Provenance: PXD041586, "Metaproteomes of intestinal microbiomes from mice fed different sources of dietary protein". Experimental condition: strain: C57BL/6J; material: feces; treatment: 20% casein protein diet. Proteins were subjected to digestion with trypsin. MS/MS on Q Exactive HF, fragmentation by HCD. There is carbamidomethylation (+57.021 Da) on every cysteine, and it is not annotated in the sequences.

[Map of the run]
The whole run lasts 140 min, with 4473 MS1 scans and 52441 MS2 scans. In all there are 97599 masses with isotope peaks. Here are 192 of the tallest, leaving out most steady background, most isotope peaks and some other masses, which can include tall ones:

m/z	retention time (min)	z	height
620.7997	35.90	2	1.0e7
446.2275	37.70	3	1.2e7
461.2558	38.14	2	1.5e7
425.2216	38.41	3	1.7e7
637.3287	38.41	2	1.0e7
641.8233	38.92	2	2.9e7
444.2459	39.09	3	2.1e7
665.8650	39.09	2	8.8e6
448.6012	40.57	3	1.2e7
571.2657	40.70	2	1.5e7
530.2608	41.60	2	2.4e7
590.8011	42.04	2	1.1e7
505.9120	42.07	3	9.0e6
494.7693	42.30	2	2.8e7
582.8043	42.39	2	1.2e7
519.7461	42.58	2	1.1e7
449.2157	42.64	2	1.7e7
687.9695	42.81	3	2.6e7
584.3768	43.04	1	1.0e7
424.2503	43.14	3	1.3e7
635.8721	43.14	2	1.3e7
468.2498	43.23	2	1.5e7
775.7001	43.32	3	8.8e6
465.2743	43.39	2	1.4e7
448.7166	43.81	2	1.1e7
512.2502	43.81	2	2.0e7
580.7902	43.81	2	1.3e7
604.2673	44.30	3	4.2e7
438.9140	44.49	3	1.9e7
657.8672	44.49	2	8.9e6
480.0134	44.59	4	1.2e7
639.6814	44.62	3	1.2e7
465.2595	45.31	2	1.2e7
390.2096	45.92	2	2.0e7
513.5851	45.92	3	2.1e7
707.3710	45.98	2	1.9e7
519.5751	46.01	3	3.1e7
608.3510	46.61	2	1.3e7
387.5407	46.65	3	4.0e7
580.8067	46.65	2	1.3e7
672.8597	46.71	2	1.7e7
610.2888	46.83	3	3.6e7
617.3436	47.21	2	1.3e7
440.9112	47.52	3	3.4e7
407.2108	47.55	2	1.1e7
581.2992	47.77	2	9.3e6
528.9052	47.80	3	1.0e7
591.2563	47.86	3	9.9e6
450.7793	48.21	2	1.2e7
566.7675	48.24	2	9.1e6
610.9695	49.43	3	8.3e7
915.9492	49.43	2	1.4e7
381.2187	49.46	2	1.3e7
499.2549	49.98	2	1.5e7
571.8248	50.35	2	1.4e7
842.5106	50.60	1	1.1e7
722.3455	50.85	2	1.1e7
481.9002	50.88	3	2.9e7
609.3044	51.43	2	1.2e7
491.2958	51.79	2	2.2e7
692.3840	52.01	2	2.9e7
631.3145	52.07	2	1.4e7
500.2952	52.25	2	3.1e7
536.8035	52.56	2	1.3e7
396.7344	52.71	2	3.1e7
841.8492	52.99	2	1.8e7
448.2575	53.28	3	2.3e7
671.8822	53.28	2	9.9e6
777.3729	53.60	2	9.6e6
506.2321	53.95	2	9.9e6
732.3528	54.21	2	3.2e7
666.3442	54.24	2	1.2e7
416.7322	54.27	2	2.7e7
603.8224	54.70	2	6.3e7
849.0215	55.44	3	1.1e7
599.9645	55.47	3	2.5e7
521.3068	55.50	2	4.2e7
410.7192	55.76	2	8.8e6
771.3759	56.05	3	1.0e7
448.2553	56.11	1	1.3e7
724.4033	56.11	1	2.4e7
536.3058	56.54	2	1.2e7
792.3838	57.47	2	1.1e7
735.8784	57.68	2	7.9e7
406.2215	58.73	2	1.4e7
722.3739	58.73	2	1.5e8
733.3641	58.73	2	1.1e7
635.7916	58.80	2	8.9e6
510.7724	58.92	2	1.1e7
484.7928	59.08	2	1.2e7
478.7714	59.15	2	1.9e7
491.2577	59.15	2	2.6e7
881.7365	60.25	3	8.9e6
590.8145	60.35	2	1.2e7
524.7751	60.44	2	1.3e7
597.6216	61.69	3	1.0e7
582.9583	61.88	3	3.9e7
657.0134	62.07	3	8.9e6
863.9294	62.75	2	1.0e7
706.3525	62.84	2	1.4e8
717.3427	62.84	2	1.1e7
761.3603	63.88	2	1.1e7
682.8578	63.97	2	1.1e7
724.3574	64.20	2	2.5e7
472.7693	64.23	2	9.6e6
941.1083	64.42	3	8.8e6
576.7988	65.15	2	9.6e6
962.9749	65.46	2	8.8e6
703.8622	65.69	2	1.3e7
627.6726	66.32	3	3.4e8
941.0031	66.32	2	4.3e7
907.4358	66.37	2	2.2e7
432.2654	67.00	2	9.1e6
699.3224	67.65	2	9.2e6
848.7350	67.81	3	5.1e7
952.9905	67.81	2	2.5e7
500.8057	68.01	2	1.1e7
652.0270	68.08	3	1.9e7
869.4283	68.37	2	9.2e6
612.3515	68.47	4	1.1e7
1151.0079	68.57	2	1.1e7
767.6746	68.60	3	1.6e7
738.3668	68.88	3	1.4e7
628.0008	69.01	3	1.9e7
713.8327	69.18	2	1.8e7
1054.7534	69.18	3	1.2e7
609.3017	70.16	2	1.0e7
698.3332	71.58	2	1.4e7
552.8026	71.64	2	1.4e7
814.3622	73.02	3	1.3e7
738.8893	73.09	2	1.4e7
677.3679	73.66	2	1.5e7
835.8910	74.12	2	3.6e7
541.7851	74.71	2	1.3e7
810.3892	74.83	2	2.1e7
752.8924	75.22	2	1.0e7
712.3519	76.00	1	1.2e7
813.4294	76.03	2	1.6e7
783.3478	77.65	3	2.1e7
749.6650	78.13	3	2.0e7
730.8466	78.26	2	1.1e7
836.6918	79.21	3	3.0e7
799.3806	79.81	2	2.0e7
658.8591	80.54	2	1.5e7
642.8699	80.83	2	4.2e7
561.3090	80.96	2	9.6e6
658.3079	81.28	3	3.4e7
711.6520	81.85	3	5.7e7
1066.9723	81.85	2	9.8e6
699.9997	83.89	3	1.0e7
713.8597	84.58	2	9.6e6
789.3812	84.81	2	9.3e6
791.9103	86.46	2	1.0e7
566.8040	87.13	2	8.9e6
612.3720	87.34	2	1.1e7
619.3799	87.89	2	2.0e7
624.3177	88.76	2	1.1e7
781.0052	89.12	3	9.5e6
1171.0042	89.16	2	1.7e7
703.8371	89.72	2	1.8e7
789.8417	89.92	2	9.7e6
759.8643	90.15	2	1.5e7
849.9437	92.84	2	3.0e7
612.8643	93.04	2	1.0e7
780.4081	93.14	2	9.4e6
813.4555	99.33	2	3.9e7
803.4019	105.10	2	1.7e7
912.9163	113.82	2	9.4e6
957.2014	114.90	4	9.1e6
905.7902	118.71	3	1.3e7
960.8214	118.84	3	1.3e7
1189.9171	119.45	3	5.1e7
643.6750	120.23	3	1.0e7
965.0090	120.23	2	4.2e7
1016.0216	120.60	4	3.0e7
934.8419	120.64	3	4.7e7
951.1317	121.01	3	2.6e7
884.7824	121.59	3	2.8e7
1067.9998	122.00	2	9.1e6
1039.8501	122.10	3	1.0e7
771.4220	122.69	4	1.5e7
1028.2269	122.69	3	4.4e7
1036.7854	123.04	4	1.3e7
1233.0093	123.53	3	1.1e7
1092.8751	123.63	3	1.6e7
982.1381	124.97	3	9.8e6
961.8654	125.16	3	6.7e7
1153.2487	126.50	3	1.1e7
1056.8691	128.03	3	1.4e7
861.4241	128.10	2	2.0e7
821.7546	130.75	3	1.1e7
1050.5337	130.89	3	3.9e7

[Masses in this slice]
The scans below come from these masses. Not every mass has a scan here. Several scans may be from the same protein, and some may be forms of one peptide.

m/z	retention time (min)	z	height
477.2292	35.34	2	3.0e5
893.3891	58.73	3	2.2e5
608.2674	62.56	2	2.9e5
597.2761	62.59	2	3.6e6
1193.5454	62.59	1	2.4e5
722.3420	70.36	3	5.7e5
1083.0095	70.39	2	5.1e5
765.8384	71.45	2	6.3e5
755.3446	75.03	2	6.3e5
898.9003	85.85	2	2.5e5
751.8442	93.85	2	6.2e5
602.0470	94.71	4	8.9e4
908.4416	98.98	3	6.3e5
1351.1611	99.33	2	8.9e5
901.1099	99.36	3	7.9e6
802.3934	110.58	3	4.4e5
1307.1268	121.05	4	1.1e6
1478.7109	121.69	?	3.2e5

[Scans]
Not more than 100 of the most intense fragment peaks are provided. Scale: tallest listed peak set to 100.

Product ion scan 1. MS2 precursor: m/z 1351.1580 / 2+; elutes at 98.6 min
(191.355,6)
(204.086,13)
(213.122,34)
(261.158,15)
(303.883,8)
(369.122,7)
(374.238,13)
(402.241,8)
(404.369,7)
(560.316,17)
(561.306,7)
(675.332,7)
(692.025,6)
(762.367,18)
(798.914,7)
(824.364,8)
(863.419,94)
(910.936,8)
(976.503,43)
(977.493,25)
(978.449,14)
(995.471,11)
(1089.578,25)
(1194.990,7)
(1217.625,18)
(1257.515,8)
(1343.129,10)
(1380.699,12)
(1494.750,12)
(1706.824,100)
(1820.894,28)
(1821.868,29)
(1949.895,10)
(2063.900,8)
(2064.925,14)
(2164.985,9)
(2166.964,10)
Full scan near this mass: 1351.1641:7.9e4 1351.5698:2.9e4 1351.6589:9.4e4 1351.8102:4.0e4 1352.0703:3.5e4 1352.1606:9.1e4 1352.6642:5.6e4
Fragment assignments:
261.158  b2
374.238  b3
402.241  y3
560.316  y5
675.332  y6
762.367  y7
863.419  y8
910.936  y16++
976.503  y9
978.449  b8-NH3
995.471  b8
1089.578  y10
1217.625  y11
1380.699  y12
1494.750  y13
1706.824  y15
1820.894  y16
1821.868  b15-NH3
1949.895  y17
2164.985  y19
Sequences that fit: {"FLLYTNENPDNYQLITSDASNIR": "99%"}

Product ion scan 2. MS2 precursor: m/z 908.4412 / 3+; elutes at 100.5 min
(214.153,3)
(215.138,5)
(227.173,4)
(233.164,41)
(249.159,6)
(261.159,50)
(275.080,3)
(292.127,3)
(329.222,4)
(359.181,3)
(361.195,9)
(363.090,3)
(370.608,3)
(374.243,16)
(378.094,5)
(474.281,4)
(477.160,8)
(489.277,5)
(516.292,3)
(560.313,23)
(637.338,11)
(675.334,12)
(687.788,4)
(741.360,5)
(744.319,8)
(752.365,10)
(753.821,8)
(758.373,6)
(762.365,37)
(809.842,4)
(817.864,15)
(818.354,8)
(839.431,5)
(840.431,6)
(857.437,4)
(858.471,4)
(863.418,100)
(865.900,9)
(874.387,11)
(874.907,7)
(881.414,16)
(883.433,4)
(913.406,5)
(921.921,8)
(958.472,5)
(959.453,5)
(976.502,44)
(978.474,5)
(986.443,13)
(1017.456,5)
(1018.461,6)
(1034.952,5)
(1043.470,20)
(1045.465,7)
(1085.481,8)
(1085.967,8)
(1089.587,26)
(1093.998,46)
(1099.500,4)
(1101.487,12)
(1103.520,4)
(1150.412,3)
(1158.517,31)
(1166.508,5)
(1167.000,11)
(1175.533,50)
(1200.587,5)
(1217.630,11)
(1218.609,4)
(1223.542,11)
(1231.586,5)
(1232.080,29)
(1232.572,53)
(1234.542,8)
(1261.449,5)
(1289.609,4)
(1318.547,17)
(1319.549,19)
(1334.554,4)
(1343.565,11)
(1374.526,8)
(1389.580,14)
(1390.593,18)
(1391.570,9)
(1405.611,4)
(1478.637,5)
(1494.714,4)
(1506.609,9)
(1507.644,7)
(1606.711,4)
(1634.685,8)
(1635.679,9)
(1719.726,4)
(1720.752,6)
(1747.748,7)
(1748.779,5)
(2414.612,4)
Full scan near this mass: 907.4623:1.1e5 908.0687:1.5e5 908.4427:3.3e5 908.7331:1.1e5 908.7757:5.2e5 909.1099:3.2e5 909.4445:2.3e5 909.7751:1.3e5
Against scan 1, the neutral mass is about 22.00 Da heavier. The peaks in common include that scan's b3, y5, y6, y7, y8, y9, y10 and y11. Moved by the same mass, divided by the ion's charge: scan 1's y16++ to 921.921.
Fragment assignments:
215.138  internal-IT
227.173  internal-LL
233.164  a2
261.159  b2
292.127  internal-YQ
374.243  b3
489.277  y4
560.313  y5
675.334  y6
762.365  y7
863.418  y8
913.406  y16-NH3++
921.921  y16++
976.502  y9
978.474  b8-NH3
986.443  y17++
1034.952  y18-NH3++
1043.470  y18++
1085.481  y19-NH3++
1089.587  y10
1093.998  y19++
1166.508  y20-H2O++
1167.000  y20-NH3++
1175.533  y20++
1217.630  y11
1223.542  y21-NH3++
1232.080  y21++
1232.572  y21++ isotope
1343.565  b11
1606.711  a13
1634.685  b13
1635.679  b13 isotope
Sequences that fit: {"FLLYTNENPDNYQLITSDASNIR and a sodium ion in place of a proton (+21.982 Da), position not fixed by the fragments": "90%"}

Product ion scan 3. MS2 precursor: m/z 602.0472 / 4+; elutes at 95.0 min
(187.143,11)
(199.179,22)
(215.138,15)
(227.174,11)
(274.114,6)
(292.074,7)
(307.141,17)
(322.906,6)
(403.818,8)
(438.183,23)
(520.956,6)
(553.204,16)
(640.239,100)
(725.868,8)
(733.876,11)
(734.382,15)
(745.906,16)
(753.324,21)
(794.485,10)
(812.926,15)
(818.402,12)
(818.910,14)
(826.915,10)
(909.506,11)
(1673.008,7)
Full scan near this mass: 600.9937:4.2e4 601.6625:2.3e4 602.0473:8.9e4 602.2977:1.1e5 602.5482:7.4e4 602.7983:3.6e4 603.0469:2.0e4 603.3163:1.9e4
Fragment assignments:
199.179  a2
227.174  b2
292.074  internal-MC
307.141  y2
438.183  y3
553.204  y4
640.239  y5
733.876  b13++
734.382  b13++ isotope
753.324  y6
794.485  b7
818.402  b14-NH3++
818.910  b14-NH3++ isotope
826.915  b14++
909.506  b8
Sequences that fit: {"IIIHGFIDKGEENWLSDMCK": "90%"}

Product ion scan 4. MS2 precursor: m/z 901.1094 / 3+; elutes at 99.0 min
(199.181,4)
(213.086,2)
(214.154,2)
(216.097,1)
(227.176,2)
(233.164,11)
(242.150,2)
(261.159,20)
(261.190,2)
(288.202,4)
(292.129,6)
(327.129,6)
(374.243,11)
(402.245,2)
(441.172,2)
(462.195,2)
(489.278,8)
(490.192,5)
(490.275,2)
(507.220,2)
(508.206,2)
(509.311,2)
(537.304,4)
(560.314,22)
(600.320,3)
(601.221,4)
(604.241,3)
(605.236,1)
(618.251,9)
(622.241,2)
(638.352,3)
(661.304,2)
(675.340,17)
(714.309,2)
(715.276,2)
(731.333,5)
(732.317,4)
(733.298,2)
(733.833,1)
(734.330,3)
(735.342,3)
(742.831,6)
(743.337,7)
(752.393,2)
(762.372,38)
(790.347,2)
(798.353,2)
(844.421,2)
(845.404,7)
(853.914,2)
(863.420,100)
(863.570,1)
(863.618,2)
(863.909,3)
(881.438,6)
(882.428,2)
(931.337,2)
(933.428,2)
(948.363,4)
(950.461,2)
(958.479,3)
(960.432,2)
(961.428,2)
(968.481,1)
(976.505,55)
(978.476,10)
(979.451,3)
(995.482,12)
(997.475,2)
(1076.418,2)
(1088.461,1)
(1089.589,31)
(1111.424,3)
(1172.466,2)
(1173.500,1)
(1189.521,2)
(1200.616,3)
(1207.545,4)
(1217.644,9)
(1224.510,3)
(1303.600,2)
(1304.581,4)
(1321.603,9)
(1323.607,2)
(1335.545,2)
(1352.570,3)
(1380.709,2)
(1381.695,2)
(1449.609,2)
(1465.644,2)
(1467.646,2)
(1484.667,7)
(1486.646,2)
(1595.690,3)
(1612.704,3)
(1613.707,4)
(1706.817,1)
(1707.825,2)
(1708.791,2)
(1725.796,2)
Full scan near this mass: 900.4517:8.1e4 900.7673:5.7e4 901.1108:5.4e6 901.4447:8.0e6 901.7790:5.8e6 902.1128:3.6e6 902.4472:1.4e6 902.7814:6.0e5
Same neutral mass as scan 1, at another charge and at about the same time. Recurring here: scan 1's y6, y7, y8, y9, y10, y11, y12 and y15.
Fragment assignments:
199.181  internal-LL-CO
213.086  internal-PD
214.154  internal-QL-CO
216.097  internal-TN
227.176  internal-LL
233.164  a2
242.150  internal-QL
261.159  b2
288.202  y2
292.129  internal-YQ
327.129  internal-NPD
374.243  b3
402.245  y3
441.172  internal-NPDN
489.278  y4
490.192  internal-PDNY
508.206  internal-YTNE
509.311  a4
537.304  b4
560.314  y5
600.320  y11-H2O++
618.251  internal-PDNYQ
638.352  b5
675.340  y6
731.333  internal-PDNYQL
752.393  b6
762.372  y7
845.404  y8-H2O
853.914  y15++
863.420  y8
881.438  b7
976.505  y9
995.482  b8
1089.589  y10
1200.616  y11-NH3
1217.644  y11
1303.600  b11-H2O
1304.581  b11-NH3
1321.603  b11
1380.709  y12
1467.646  b12-NH3
1484.667  b12
1595.690  b13-NH3
1706.817  y15
1707.825  y15 isotope
1708.791  b14-NH3
1725.796  b14
Sequences that fit: {"FLLYTNENPDNYQLITSDASNIR": "99%"}

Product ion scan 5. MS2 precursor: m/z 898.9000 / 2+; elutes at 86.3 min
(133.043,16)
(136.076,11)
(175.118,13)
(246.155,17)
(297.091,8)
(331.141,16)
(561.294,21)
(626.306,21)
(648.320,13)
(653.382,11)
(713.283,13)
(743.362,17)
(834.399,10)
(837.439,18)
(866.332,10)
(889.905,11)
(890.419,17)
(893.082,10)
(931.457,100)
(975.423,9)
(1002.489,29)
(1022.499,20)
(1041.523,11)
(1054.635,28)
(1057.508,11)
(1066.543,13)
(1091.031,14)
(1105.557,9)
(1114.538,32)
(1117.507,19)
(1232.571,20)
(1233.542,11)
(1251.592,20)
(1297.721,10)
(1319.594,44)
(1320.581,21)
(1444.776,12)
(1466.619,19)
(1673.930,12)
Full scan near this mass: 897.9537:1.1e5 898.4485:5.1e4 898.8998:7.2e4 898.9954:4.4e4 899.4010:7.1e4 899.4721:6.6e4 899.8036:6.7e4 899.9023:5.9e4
Fragment assignments:
133.043  imm C(cam)
175.118  y1
331.141  b3
561.294  y5
648.320  y6
834.399  y7
866.332  b8
889.905  precursor-H2O++
931.457  y8
1002.489  y9
1117.507  y10
1232.571  y11
1319.594  y12
1466.619  y13
Sequences that fit: {"LGCFSDDAPWSGTLDR": "99%"}

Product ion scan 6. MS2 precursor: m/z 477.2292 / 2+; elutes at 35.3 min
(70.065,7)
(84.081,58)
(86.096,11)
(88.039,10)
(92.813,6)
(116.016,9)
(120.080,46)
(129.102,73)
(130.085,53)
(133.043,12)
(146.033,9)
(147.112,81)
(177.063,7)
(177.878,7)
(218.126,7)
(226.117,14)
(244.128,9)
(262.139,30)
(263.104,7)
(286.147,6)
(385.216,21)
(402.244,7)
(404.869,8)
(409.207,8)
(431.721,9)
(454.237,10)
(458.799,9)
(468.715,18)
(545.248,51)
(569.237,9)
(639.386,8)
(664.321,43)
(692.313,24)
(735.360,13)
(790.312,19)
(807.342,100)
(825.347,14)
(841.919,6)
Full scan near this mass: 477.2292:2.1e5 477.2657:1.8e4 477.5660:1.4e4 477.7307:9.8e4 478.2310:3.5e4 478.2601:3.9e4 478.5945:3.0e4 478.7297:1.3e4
Fragment assignments:
84.081  imm K-NH3
88.039  imm D
120.080  imm F
129.102  y1-H2O
130.085  y1-NH3
133.043  imm C(cam)
147.112  y1
244.128  y2-H2O
262.139  y2
286.147  b2
385.216  b3
409.207  y3
468.715  precursor-NH3++
545.248  b4
569.237  y4
664.321  a5
692.313  b5
790.312  b6-NH3
807.342  b6
Sequences that fit: {"REVCFDK": "98%"}

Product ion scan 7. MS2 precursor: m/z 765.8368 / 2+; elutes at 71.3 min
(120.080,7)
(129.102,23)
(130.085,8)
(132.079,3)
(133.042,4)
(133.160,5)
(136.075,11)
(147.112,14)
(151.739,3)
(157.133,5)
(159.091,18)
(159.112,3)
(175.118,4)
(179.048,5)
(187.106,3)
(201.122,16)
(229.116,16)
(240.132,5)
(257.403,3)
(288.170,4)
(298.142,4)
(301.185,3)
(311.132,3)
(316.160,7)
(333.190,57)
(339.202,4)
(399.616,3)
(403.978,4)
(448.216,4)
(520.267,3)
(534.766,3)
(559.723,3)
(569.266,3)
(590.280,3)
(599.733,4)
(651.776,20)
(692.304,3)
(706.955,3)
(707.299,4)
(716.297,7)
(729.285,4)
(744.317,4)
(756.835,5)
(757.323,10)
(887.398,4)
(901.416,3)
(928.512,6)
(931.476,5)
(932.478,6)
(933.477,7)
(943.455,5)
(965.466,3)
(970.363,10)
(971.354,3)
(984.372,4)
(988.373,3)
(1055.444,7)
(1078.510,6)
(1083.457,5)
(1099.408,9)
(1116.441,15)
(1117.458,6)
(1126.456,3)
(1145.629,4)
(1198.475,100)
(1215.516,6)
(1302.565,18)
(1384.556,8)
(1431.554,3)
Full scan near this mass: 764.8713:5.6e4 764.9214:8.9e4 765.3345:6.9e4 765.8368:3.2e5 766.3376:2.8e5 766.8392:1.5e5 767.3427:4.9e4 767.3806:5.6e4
Fragment assignments: no ion series assigned
Sequences that fit: none found

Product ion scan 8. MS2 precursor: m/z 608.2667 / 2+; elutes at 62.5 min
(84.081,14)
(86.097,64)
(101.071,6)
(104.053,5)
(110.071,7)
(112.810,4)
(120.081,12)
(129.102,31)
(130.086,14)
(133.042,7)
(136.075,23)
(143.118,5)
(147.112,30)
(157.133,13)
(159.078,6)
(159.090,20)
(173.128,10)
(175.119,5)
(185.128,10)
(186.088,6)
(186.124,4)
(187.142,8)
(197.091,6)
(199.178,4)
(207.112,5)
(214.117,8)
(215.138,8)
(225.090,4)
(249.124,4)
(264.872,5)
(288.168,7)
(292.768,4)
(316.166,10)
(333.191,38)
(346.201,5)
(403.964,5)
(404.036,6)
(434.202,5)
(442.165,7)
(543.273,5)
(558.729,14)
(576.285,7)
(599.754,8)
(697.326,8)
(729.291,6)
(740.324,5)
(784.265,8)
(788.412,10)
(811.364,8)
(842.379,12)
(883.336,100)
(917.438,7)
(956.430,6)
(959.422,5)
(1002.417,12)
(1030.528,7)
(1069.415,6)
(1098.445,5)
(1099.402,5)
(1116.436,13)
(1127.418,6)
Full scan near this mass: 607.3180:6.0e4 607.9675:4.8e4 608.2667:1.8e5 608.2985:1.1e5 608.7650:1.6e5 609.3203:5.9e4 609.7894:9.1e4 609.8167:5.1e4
Fragment assignments:
84.081  imm K-NH3
86.097  imm L/I
129.102  y1-H2O
130.086  y1-NH3
133.042  imm C(cam)
147.112  y1
159.090  imm W
186.124  a2
197.091  b2-NH3
214.117  b2
316.166  y2-NH3
333.191  y2
558.729  y8++
599.754  precursor-NH3++
729.291  y5
842.379  y6
883.336  b7
1002.417  y7
1069.415  b8
1098.445  y8-H2O
Sequences that fit: {"VNCICVDWK + a sodium ion in place of a proton (+21.982 Da) (site open)": "90%"}

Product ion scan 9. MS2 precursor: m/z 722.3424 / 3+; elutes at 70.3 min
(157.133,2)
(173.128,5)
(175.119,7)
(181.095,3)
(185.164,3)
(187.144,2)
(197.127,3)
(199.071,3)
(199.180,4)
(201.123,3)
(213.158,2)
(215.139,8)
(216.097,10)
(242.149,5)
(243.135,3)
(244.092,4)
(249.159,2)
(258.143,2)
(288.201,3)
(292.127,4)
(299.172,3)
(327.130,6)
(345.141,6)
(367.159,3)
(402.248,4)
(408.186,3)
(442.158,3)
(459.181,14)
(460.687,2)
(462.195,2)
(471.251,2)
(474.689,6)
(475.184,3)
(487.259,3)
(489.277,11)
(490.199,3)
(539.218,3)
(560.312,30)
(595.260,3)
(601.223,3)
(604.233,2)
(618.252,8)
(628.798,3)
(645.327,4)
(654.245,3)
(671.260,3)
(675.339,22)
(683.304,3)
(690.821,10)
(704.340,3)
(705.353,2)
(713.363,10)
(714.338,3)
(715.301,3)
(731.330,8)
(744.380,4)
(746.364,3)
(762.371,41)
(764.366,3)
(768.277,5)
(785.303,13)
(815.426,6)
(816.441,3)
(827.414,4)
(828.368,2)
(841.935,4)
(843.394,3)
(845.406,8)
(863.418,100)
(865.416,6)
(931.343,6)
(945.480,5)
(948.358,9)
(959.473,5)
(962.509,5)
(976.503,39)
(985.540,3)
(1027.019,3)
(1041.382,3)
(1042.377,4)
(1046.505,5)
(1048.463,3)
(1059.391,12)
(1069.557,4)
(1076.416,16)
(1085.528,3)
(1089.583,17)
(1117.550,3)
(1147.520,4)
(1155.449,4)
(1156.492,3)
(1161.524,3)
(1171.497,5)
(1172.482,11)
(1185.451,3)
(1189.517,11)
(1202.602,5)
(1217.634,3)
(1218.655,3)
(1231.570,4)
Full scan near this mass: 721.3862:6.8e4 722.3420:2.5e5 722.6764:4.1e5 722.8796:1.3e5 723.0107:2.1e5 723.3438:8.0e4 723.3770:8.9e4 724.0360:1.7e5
Relative to scan 1, this peptide measures about 536.30 Da lighter. Recurring here: scan 1's y3, y5, y6, y7, y8, y9, y10 and y11. Shifted by that mass: scan 1's b8 to 459.181 (b4 here).
Fragment assignments:
175.119  y1
187.144  internal-IT-CO
197.127  internal-IT-H2O
199.071  b2-NH3
215.139  internal-IT
216.097  b2
242.149  internal-QL
244.092  internal-NE
288.201  y2
292.127  internal-YQ
327.130  b3-H2O
345.141  b3
402.248  y3
442.158  b4-NH3
459.181  b4
489.277  y4
560.312  y5
618.252  internal-PDNYQ
671.260  b6
675.339  y6
731.330  internal-PDNYQL
762.371  y7
768.277  b7-NH3
785.303  b7
845.406  y8-H2O
863.418  y8
931.343  b8-NH3
948.358  b8
959.473  y9-NH3
976.503  y9
1059.391  b9-NH3
1076.416  b9
1089.583  y10
1171.497  b10-H2O
1172.482  b10-NH3
1189.517  b10
1217.634  y11
Sequences that fit: {"TNENPDNYQLITSDASNIR": "99%"}

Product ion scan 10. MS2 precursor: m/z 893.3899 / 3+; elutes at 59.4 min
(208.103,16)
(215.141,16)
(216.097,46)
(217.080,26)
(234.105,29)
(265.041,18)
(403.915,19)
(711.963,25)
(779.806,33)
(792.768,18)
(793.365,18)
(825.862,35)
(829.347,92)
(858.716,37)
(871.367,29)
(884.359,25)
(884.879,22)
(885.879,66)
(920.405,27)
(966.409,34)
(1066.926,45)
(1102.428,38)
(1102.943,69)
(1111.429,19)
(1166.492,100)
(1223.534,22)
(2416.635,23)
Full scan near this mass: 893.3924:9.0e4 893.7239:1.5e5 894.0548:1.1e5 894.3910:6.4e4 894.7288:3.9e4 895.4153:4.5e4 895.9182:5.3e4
Fragment assignments: no ion series assigned
Sequences that fit: no reliable match

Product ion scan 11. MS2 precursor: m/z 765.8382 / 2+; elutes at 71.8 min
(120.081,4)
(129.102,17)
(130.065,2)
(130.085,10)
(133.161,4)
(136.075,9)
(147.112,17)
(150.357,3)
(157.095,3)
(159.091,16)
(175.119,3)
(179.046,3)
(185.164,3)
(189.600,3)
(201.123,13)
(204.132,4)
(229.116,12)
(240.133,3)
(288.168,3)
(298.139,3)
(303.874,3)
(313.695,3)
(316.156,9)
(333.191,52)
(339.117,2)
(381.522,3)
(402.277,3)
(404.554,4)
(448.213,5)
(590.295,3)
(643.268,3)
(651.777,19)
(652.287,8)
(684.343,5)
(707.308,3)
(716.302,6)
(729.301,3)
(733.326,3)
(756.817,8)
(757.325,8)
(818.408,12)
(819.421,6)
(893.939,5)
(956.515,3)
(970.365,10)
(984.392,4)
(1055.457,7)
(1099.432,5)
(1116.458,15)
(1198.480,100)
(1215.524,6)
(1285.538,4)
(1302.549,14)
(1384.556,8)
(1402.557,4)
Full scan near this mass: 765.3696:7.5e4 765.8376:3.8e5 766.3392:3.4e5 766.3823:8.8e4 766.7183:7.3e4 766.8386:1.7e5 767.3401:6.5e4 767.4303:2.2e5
Relative to scan 8, the neutral mass is about 315.14 Da heavier. Shared peaks include that scan's y1, y2 and y5. Shifted by that mass, divided by the ion's charge: that scan's b7 to 1198.480 (b10 here), b8 to 1384.556 (b11 here), y8++ to 716.302 (y11++ here).
Fragment assignments:
129.102  y1-H2O
130.085  y1-NH3
147.112  y1
159.091  imm W
201.123  a2
229.116  b2
298.139  b3-H2O
316.156  b3
333.191  y2
643.268  y10-NH3++
651.777  y10++
707.308  y11-H2O++
716.302  y11++
729.301  y5
757.325  precursor-NH3++
984.392  y7-H2O
1099.432  y8-NH3
1116.458  y8
1198.480  b10
1215.524  y9
1285.538  y10-NH3
1302.549  y10
1384.556  b11
Sequences that fit: {"VESVNCICVDWK and a sodium ion in place of a proton (+21.982 Da), position not fixed by the fragments": "90%"}

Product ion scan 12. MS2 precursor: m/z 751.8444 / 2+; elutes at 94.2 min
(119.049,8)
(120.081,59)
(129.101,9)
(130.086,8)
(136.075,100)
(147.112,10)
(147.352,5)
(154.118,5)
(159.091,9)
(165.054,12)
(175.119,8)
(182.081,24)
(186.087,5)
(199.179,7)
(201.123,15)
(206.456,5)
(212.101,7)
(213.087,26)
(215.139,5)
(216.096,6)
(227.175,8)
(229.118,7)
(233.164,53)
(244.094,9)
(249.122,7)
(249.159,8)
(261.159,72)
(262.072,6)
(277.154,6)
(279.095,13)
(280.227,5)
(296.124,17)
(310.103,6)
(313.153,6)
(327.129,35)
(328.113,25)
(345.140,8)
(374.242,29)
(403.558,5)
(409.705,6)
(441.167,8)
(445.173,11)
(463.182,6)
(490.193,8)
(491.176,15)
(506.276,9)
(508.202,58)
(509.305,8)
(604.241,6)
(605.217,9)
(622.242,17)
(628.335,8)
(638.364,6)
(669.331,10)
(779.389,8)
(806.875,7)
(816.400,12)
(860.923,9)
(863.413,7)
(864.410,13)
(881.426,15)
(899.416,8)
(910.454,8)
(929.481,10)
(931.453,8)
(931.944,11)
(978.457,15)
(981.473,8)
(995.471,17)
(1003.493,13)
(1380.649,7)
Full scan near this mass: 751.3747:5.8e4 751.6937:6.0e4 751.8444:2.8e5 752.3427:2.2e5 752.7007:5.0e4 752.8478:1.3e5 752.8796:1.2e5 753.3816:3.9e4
Compared with scan 1, this peptide measures about 1198.63 Da lighter. The peaks in common include that scan's b2, b3 and b8. Shifted by that mass: that scan's y13 to 296.124 (y2 here), y15 to 508.202 (y4 here).
Fragment assignments:
120.081  imm F
136.075  imm Y
182.081  y1
199.179  internal-LL-CO
212.101  internal-NP
213.087  internal-PD
216.096  internal-TN
227.175  internal-LL
233.164  a2
244.094  internal-NE
249.159  internal-LY-CO
261.159  b2
277.154  internal-LY
279.095  y2-NH3
296.124  y2
327.129  internal-NPD
345.140  internal-TNE
374.242  b3
490.193  y4-H2O
491.176  y4-NH3
508.202  y4
604.241  y5-H2O
605.217  y5-NH3
622.242  y5
638.364  b5
863.413  b7-H2O
864.410  b7-NH3
881.426  b7
978.457  b8-NH3
995.471  b8
Sequences that fit: {"FLLYTNENPDNY": "99%"}

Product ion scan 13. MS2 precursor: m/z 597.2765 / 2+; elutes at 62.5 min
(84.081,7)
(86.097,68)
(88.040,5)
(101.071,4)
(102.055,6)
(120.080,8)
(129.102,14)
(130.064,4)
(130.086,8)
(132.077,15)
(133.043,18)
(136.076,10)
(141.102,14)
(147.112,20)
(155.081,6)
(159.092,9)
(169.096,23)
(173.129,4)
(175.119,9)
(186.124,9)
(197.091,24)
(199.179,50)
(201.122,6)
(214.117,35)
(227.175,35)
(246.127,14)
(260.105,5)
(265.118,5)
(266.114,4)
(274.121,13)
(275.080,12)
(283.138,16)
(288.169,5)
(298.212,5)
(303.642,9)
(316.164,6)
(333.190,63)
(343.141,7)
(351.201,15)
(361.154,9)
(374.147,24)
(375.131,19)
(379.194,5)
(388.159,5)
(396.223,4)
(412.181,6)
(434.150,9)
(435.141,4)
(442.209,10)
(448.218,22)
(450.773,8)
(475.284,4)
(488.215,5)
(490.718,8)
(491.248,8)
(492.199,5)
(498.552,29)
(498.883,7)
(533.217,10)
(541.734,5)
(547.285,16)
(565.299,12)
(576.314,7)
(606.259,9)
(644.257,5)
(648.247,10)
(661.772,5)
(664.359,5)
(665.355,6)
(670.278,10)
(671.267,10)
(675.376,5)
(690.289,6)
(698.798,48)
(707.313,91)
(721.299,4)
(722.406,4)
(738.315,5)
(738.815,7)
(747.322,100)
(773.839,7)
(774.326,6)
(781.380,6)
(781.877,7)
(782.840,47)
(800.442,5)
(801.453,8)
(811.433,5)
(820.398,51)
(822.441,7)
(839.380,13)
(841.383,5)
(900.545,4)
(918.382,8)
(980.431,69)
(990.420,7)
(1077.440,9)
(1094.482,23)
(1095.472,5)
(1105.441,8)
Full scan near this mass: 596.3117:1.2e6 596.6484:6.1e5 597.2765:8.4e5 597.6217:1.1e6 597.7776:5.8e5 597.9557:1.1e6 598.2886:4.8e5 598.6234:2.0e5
Compared with scan 8, this peptide measures about 21.98 Da lighter. The peaks in common include that scan's b2, y1 and y2. Shifted by that mass: scan 8's y5 to 707.313, y6 to 820.398, y7 to 980.431.
Fragment assignments:
84.081  imm K-NH3
86.097  imm L/I
88.040  imm D
129.102  y1-H2O
130.086  y1-NH3
133.043  imm C(cam)
147.112  y1
159.092  imm W
186.124  a2
197.091  b2-NH3
214.117  b2
316.164  y2-NH3
333.190  y2
374.147  b3
375.131  internal-CVD
434.150  internal-CIC
448.218  y3
488.215  internal-ICVD
490.718  y7++
533.217  internal-CICV
547.285  y4
690.289  y5-NH3
707.313  y5
820.398  y6
980.431  y7
1077.440  y8-NH3
Sequences that fit: {"VNCICVDWK": "99%"}

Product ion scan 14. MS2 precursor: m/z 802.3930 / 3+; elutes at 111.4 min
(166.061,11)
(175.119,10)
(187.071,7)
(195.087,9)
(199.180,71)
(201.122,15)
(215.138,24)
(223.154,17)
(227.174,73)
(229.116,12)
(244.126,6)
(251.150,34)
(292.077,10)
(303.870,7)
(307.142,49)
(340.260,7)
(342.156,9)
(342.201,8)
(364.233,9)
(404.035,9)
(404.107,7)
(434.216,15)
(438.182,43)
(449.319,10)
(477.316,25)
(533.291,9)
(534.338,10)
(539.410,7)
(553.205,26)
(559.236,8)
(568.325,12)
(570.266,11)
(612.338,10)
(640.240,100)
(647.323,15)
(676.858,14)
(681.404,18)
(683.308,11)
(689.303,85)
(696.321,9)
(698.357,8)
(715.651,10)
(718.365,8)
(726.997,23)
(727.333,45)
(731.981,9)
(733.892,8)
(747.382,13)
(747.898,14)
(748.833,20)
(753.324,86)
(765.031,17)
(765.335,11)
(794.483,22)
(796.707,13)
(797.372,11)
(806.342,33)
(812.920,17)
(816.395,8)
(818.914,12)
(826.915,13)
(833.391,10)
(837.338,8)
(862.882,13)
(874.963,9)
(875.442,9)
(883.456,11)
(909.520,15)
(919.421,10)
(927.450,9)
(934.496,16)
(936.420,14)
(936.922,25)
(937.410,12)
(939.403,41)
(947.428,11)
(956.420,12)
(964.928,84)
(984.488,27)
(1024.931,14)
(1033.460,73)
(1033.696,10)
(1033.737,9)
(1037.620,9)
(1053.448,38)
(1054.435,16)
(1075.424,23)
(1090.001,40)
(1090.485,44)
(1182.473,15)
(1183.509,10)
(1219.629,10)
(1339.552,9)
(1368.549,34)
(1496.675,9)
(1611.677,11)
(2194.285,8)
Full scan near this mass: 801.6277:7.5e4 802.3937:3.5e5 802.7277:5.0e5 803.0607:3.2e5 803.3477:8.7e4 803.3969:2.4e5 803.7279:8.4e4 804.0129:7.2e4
The same neutral mass as scan 3, in a different charge state, but 16 min later. Shared peaks include scan 3's b8, b13++, b14++, y2, y3, y4, y5 and y6.
Fragment assignments:
187.071  internal-GE
195.087  internal-HG
199.180  a2
201.122  internal-LS
223.154  internal-IH-CO
227.174  b2
229.116  internal-ID
251.150  internal-IH
292.077  internal-MC
307.142  y2
340.260  b3
342.156  internal-HGF
364.233  internal-IIH
438.182  y3
449.319  a4
477.316  b4
534.338  b5
553.205  y4
612.338  b11++
640.240  y5
676.858  b12++
681.404  b6
689.303  y17+++
726.997  y18+++
727.333  y18+++ isotope
733.892  b13++
748.833  y12++
753.324  y6
794.483  b7
796.707  precursor-NH3+++
806.342  y13++
826.915  b14++
862.882  y14++
874.963  b15-NH3++
883.456  b15++
909.520  b8
936.420  y15++
936.922  y15++ isotope
939.403  y7
956.420  y16-NH3++
964.928  y16++
984.488  b17++
1024.931  y17-NH3++
1033.460  y17++
1037.620  b9
1053.448  y8
1090.001  y18++
1182.473  y9
1368.549  y11
1496.675  y12
1611.677  y13
Sequences that fit: {"IIIHGFIDKGEENWLSDMCK": "99%"}

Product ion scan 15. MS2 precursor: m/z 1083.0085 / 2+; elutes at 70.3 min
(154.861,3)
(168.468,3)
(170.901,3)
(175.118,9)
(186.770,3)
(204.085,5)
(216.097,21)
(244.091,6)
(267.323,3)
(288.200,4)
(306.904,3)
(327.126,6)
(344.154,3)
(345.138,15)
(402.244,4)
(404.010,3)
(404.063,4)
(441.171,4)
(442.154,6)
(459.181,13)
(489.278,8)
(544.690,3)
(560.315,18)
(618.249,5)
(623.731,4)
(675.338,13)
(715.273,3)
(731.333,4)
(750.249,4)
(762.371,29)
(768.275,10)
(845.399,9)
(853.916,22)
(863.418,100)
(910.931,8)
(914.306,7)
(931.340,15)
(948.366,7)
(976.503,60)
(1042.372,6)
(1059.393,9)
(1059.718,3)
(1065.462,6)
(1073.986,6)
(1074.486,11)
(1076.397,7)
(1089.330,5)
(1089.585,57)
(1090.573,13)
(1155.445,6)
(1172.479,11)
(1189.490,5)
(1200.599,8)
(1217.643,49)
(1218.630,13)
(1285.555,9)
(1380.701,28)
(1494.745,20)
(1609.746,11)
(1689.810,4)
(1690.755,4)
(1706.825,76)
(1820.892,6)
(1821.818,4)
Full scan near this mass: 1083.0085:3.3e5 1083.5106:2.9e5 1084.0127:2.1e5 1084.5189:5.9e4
Same neutral mass as scan 9, in a different charge state and at about the same time. Recurring here: that scan's y4, y5, y6, y7, y8, y9, y10 and y11.
Fragment assignments:
175.118  y1
216.097  b2
244.091  internal-NE
288.200  y2
327.126  b3-H2O
345.138  b3
402.244  y3
441.171  b4-H2O
442.154  b4-NH3
459.181  b4
489.278  y4
560.315  y5
618.249  internal-PDNYQ
675.338  y6
731.333  internal-PDNYQL
762.371  y7
768.275  b7-NH3
845.399  y8-H2O
853.916  y15++
863.418  y8
910.931  y16++
931.340  b8-NH3
948.366  b8
976.503  y9
1059.393  b9-NH3
1074.486  precursor-NH3++
1089.585  y10
1172.479  b10-NH3
1217.643  y11
1285.555  b11-NH3
1380.701  y12
1494.745  y13
1689.810  y15-NH3
1706.825  y15
Sequences that fit: {"TNENPDNYQLITSDASNIR": "99%"}

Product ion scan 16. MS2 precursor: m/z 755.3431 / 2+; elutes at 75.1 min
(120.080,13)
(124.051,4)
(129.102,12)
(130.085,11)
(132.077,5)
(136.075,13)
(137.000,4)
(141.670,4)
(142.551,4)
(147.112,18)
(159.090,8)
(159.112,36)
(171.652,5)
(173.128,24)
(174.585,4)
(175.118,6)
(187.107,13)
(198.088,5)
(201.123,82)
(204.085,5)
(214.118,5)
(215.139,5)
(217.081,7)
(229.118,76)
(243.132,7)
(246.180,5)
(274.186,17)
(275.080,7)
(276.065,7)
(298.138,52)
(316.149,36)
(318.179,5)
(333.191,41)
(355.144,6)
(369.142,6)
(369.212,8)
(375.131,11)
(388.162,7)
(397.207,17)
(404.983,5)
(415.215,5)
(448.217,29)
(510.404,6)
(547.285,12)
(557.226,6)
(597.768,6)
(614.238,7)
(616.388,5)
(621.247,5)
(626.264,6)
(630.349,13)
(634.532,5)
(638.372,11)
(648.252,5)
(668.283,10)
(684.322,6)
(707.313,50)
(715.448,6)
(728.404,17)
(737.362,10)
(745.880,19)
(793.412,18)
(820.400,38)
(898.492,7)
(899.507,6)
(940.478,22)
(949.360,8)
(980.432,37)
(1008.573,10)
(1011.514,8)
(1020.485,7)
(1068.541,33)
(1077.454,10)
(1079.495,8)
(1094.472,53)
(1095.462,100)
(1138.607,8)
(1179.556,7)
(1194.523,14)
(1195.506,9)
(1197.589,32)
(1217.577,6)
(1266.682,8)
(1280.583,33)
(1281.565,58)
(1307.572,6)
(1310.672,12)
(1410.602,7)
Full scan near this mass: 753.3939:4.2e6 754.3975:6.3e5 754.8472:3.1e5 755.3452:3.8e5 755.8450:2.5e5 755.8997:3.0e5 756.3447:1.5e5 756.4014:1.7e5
Against scan 11, the neutral mass is about 20.99 Da lighter. The peaks in common include that scan's b2, b3, y1 and y2. Shifted by that mass: scan 11's y8 to 1095.462, y9 to 1194.523, y10 to 1281.565.
Fragment assignments:
129.102  y1-H2O
130.085  y1-NH3
147.112  y1
159.090  imm W
159.112  internal-SV-CO
187.107  internal-SV
201.123  a2
217.081  internal-ES
229.118  b2
276.065  internal-N(+0.98)C
298.138  b3-H2O
316.149  b3
333.191  y2
375.131  internal-VN(+0.98)C
397.207  b4-H2O
415.215  b4
448.217  y3
547.285  y4
597.768  y9++
707.313  y5
820.400  y6
980.432  y7
1077.454  y8-H2O
1095.462  y8
1194.523  y9
1281.565  y10
1410.602  y11
Sequences that fit: {"VESVN(+0.98)CICVDWK": "99%"}

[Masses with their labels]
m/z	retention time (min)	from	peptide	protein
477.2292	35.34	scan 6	REVCFDK	Pnlip
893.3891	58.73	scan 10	unassigned	-
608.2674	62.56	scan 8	VNCICVDWK, carrying a sodium ion in place of a proton (+21.982 Da) at an undetermined site	Pnlip (or a close relative)
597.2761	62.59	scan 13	VNCICVDWK	Pnlip (or a close relative)
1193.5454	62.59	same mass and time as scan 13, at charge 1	VNCICVDWK	Pnlip (or a close relative)
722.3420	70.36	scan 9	TNENPDNYQLITSDASNIR	Pnlip
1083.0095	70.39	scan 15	TNENPDNYQLITSDASNIR	Pnlip
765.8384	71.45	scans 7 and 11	VESVNCICVDWK, carrying a sodium ion in place of a proton (+21.982 Da) at an undetermined site	Pnlip
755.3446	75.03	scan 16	VESVN(+0.98)CICVDWK	Pnlip
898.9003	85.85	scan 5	LGCFSDDAPWSGTLDR	Pnlip
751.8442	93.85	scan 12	FLLYTNENPDNY	Pnlip
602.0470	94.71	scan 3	IIIHGFIDKGEENWLSDMCK	Pnlip
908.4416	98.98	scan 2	FLLYTNENPDNYQLITSDASNIR, carrying a sodium ion in place of a proton (+21.982 Da) at an undetermined site	Pnlip
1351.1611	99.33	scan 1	FLLYTNENPDNYQLITSDASNIR	Pnlip
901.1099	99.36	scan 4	FLLYTNENPDNYQLITSDASNIR	Pnlip
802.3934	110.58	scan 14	IIIHGFIDKGEENWLSDMCK	Pnlip
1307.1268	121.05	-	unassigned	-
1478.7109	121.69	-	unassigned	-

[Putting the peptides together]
- Scans 1, 2, 3, 4, 5, 6, 8, 9, 11, 12, 13, 14, 15 and 16: 8 peptides of Pancreatic triacylglycerol lipase (Pnlip, Q6P8U6, Mus musculus). These scans cover residues 17-39, 55-77, 89-108 and 113-124 of its 465 residues. 1 of the peptides could also come from a close relative.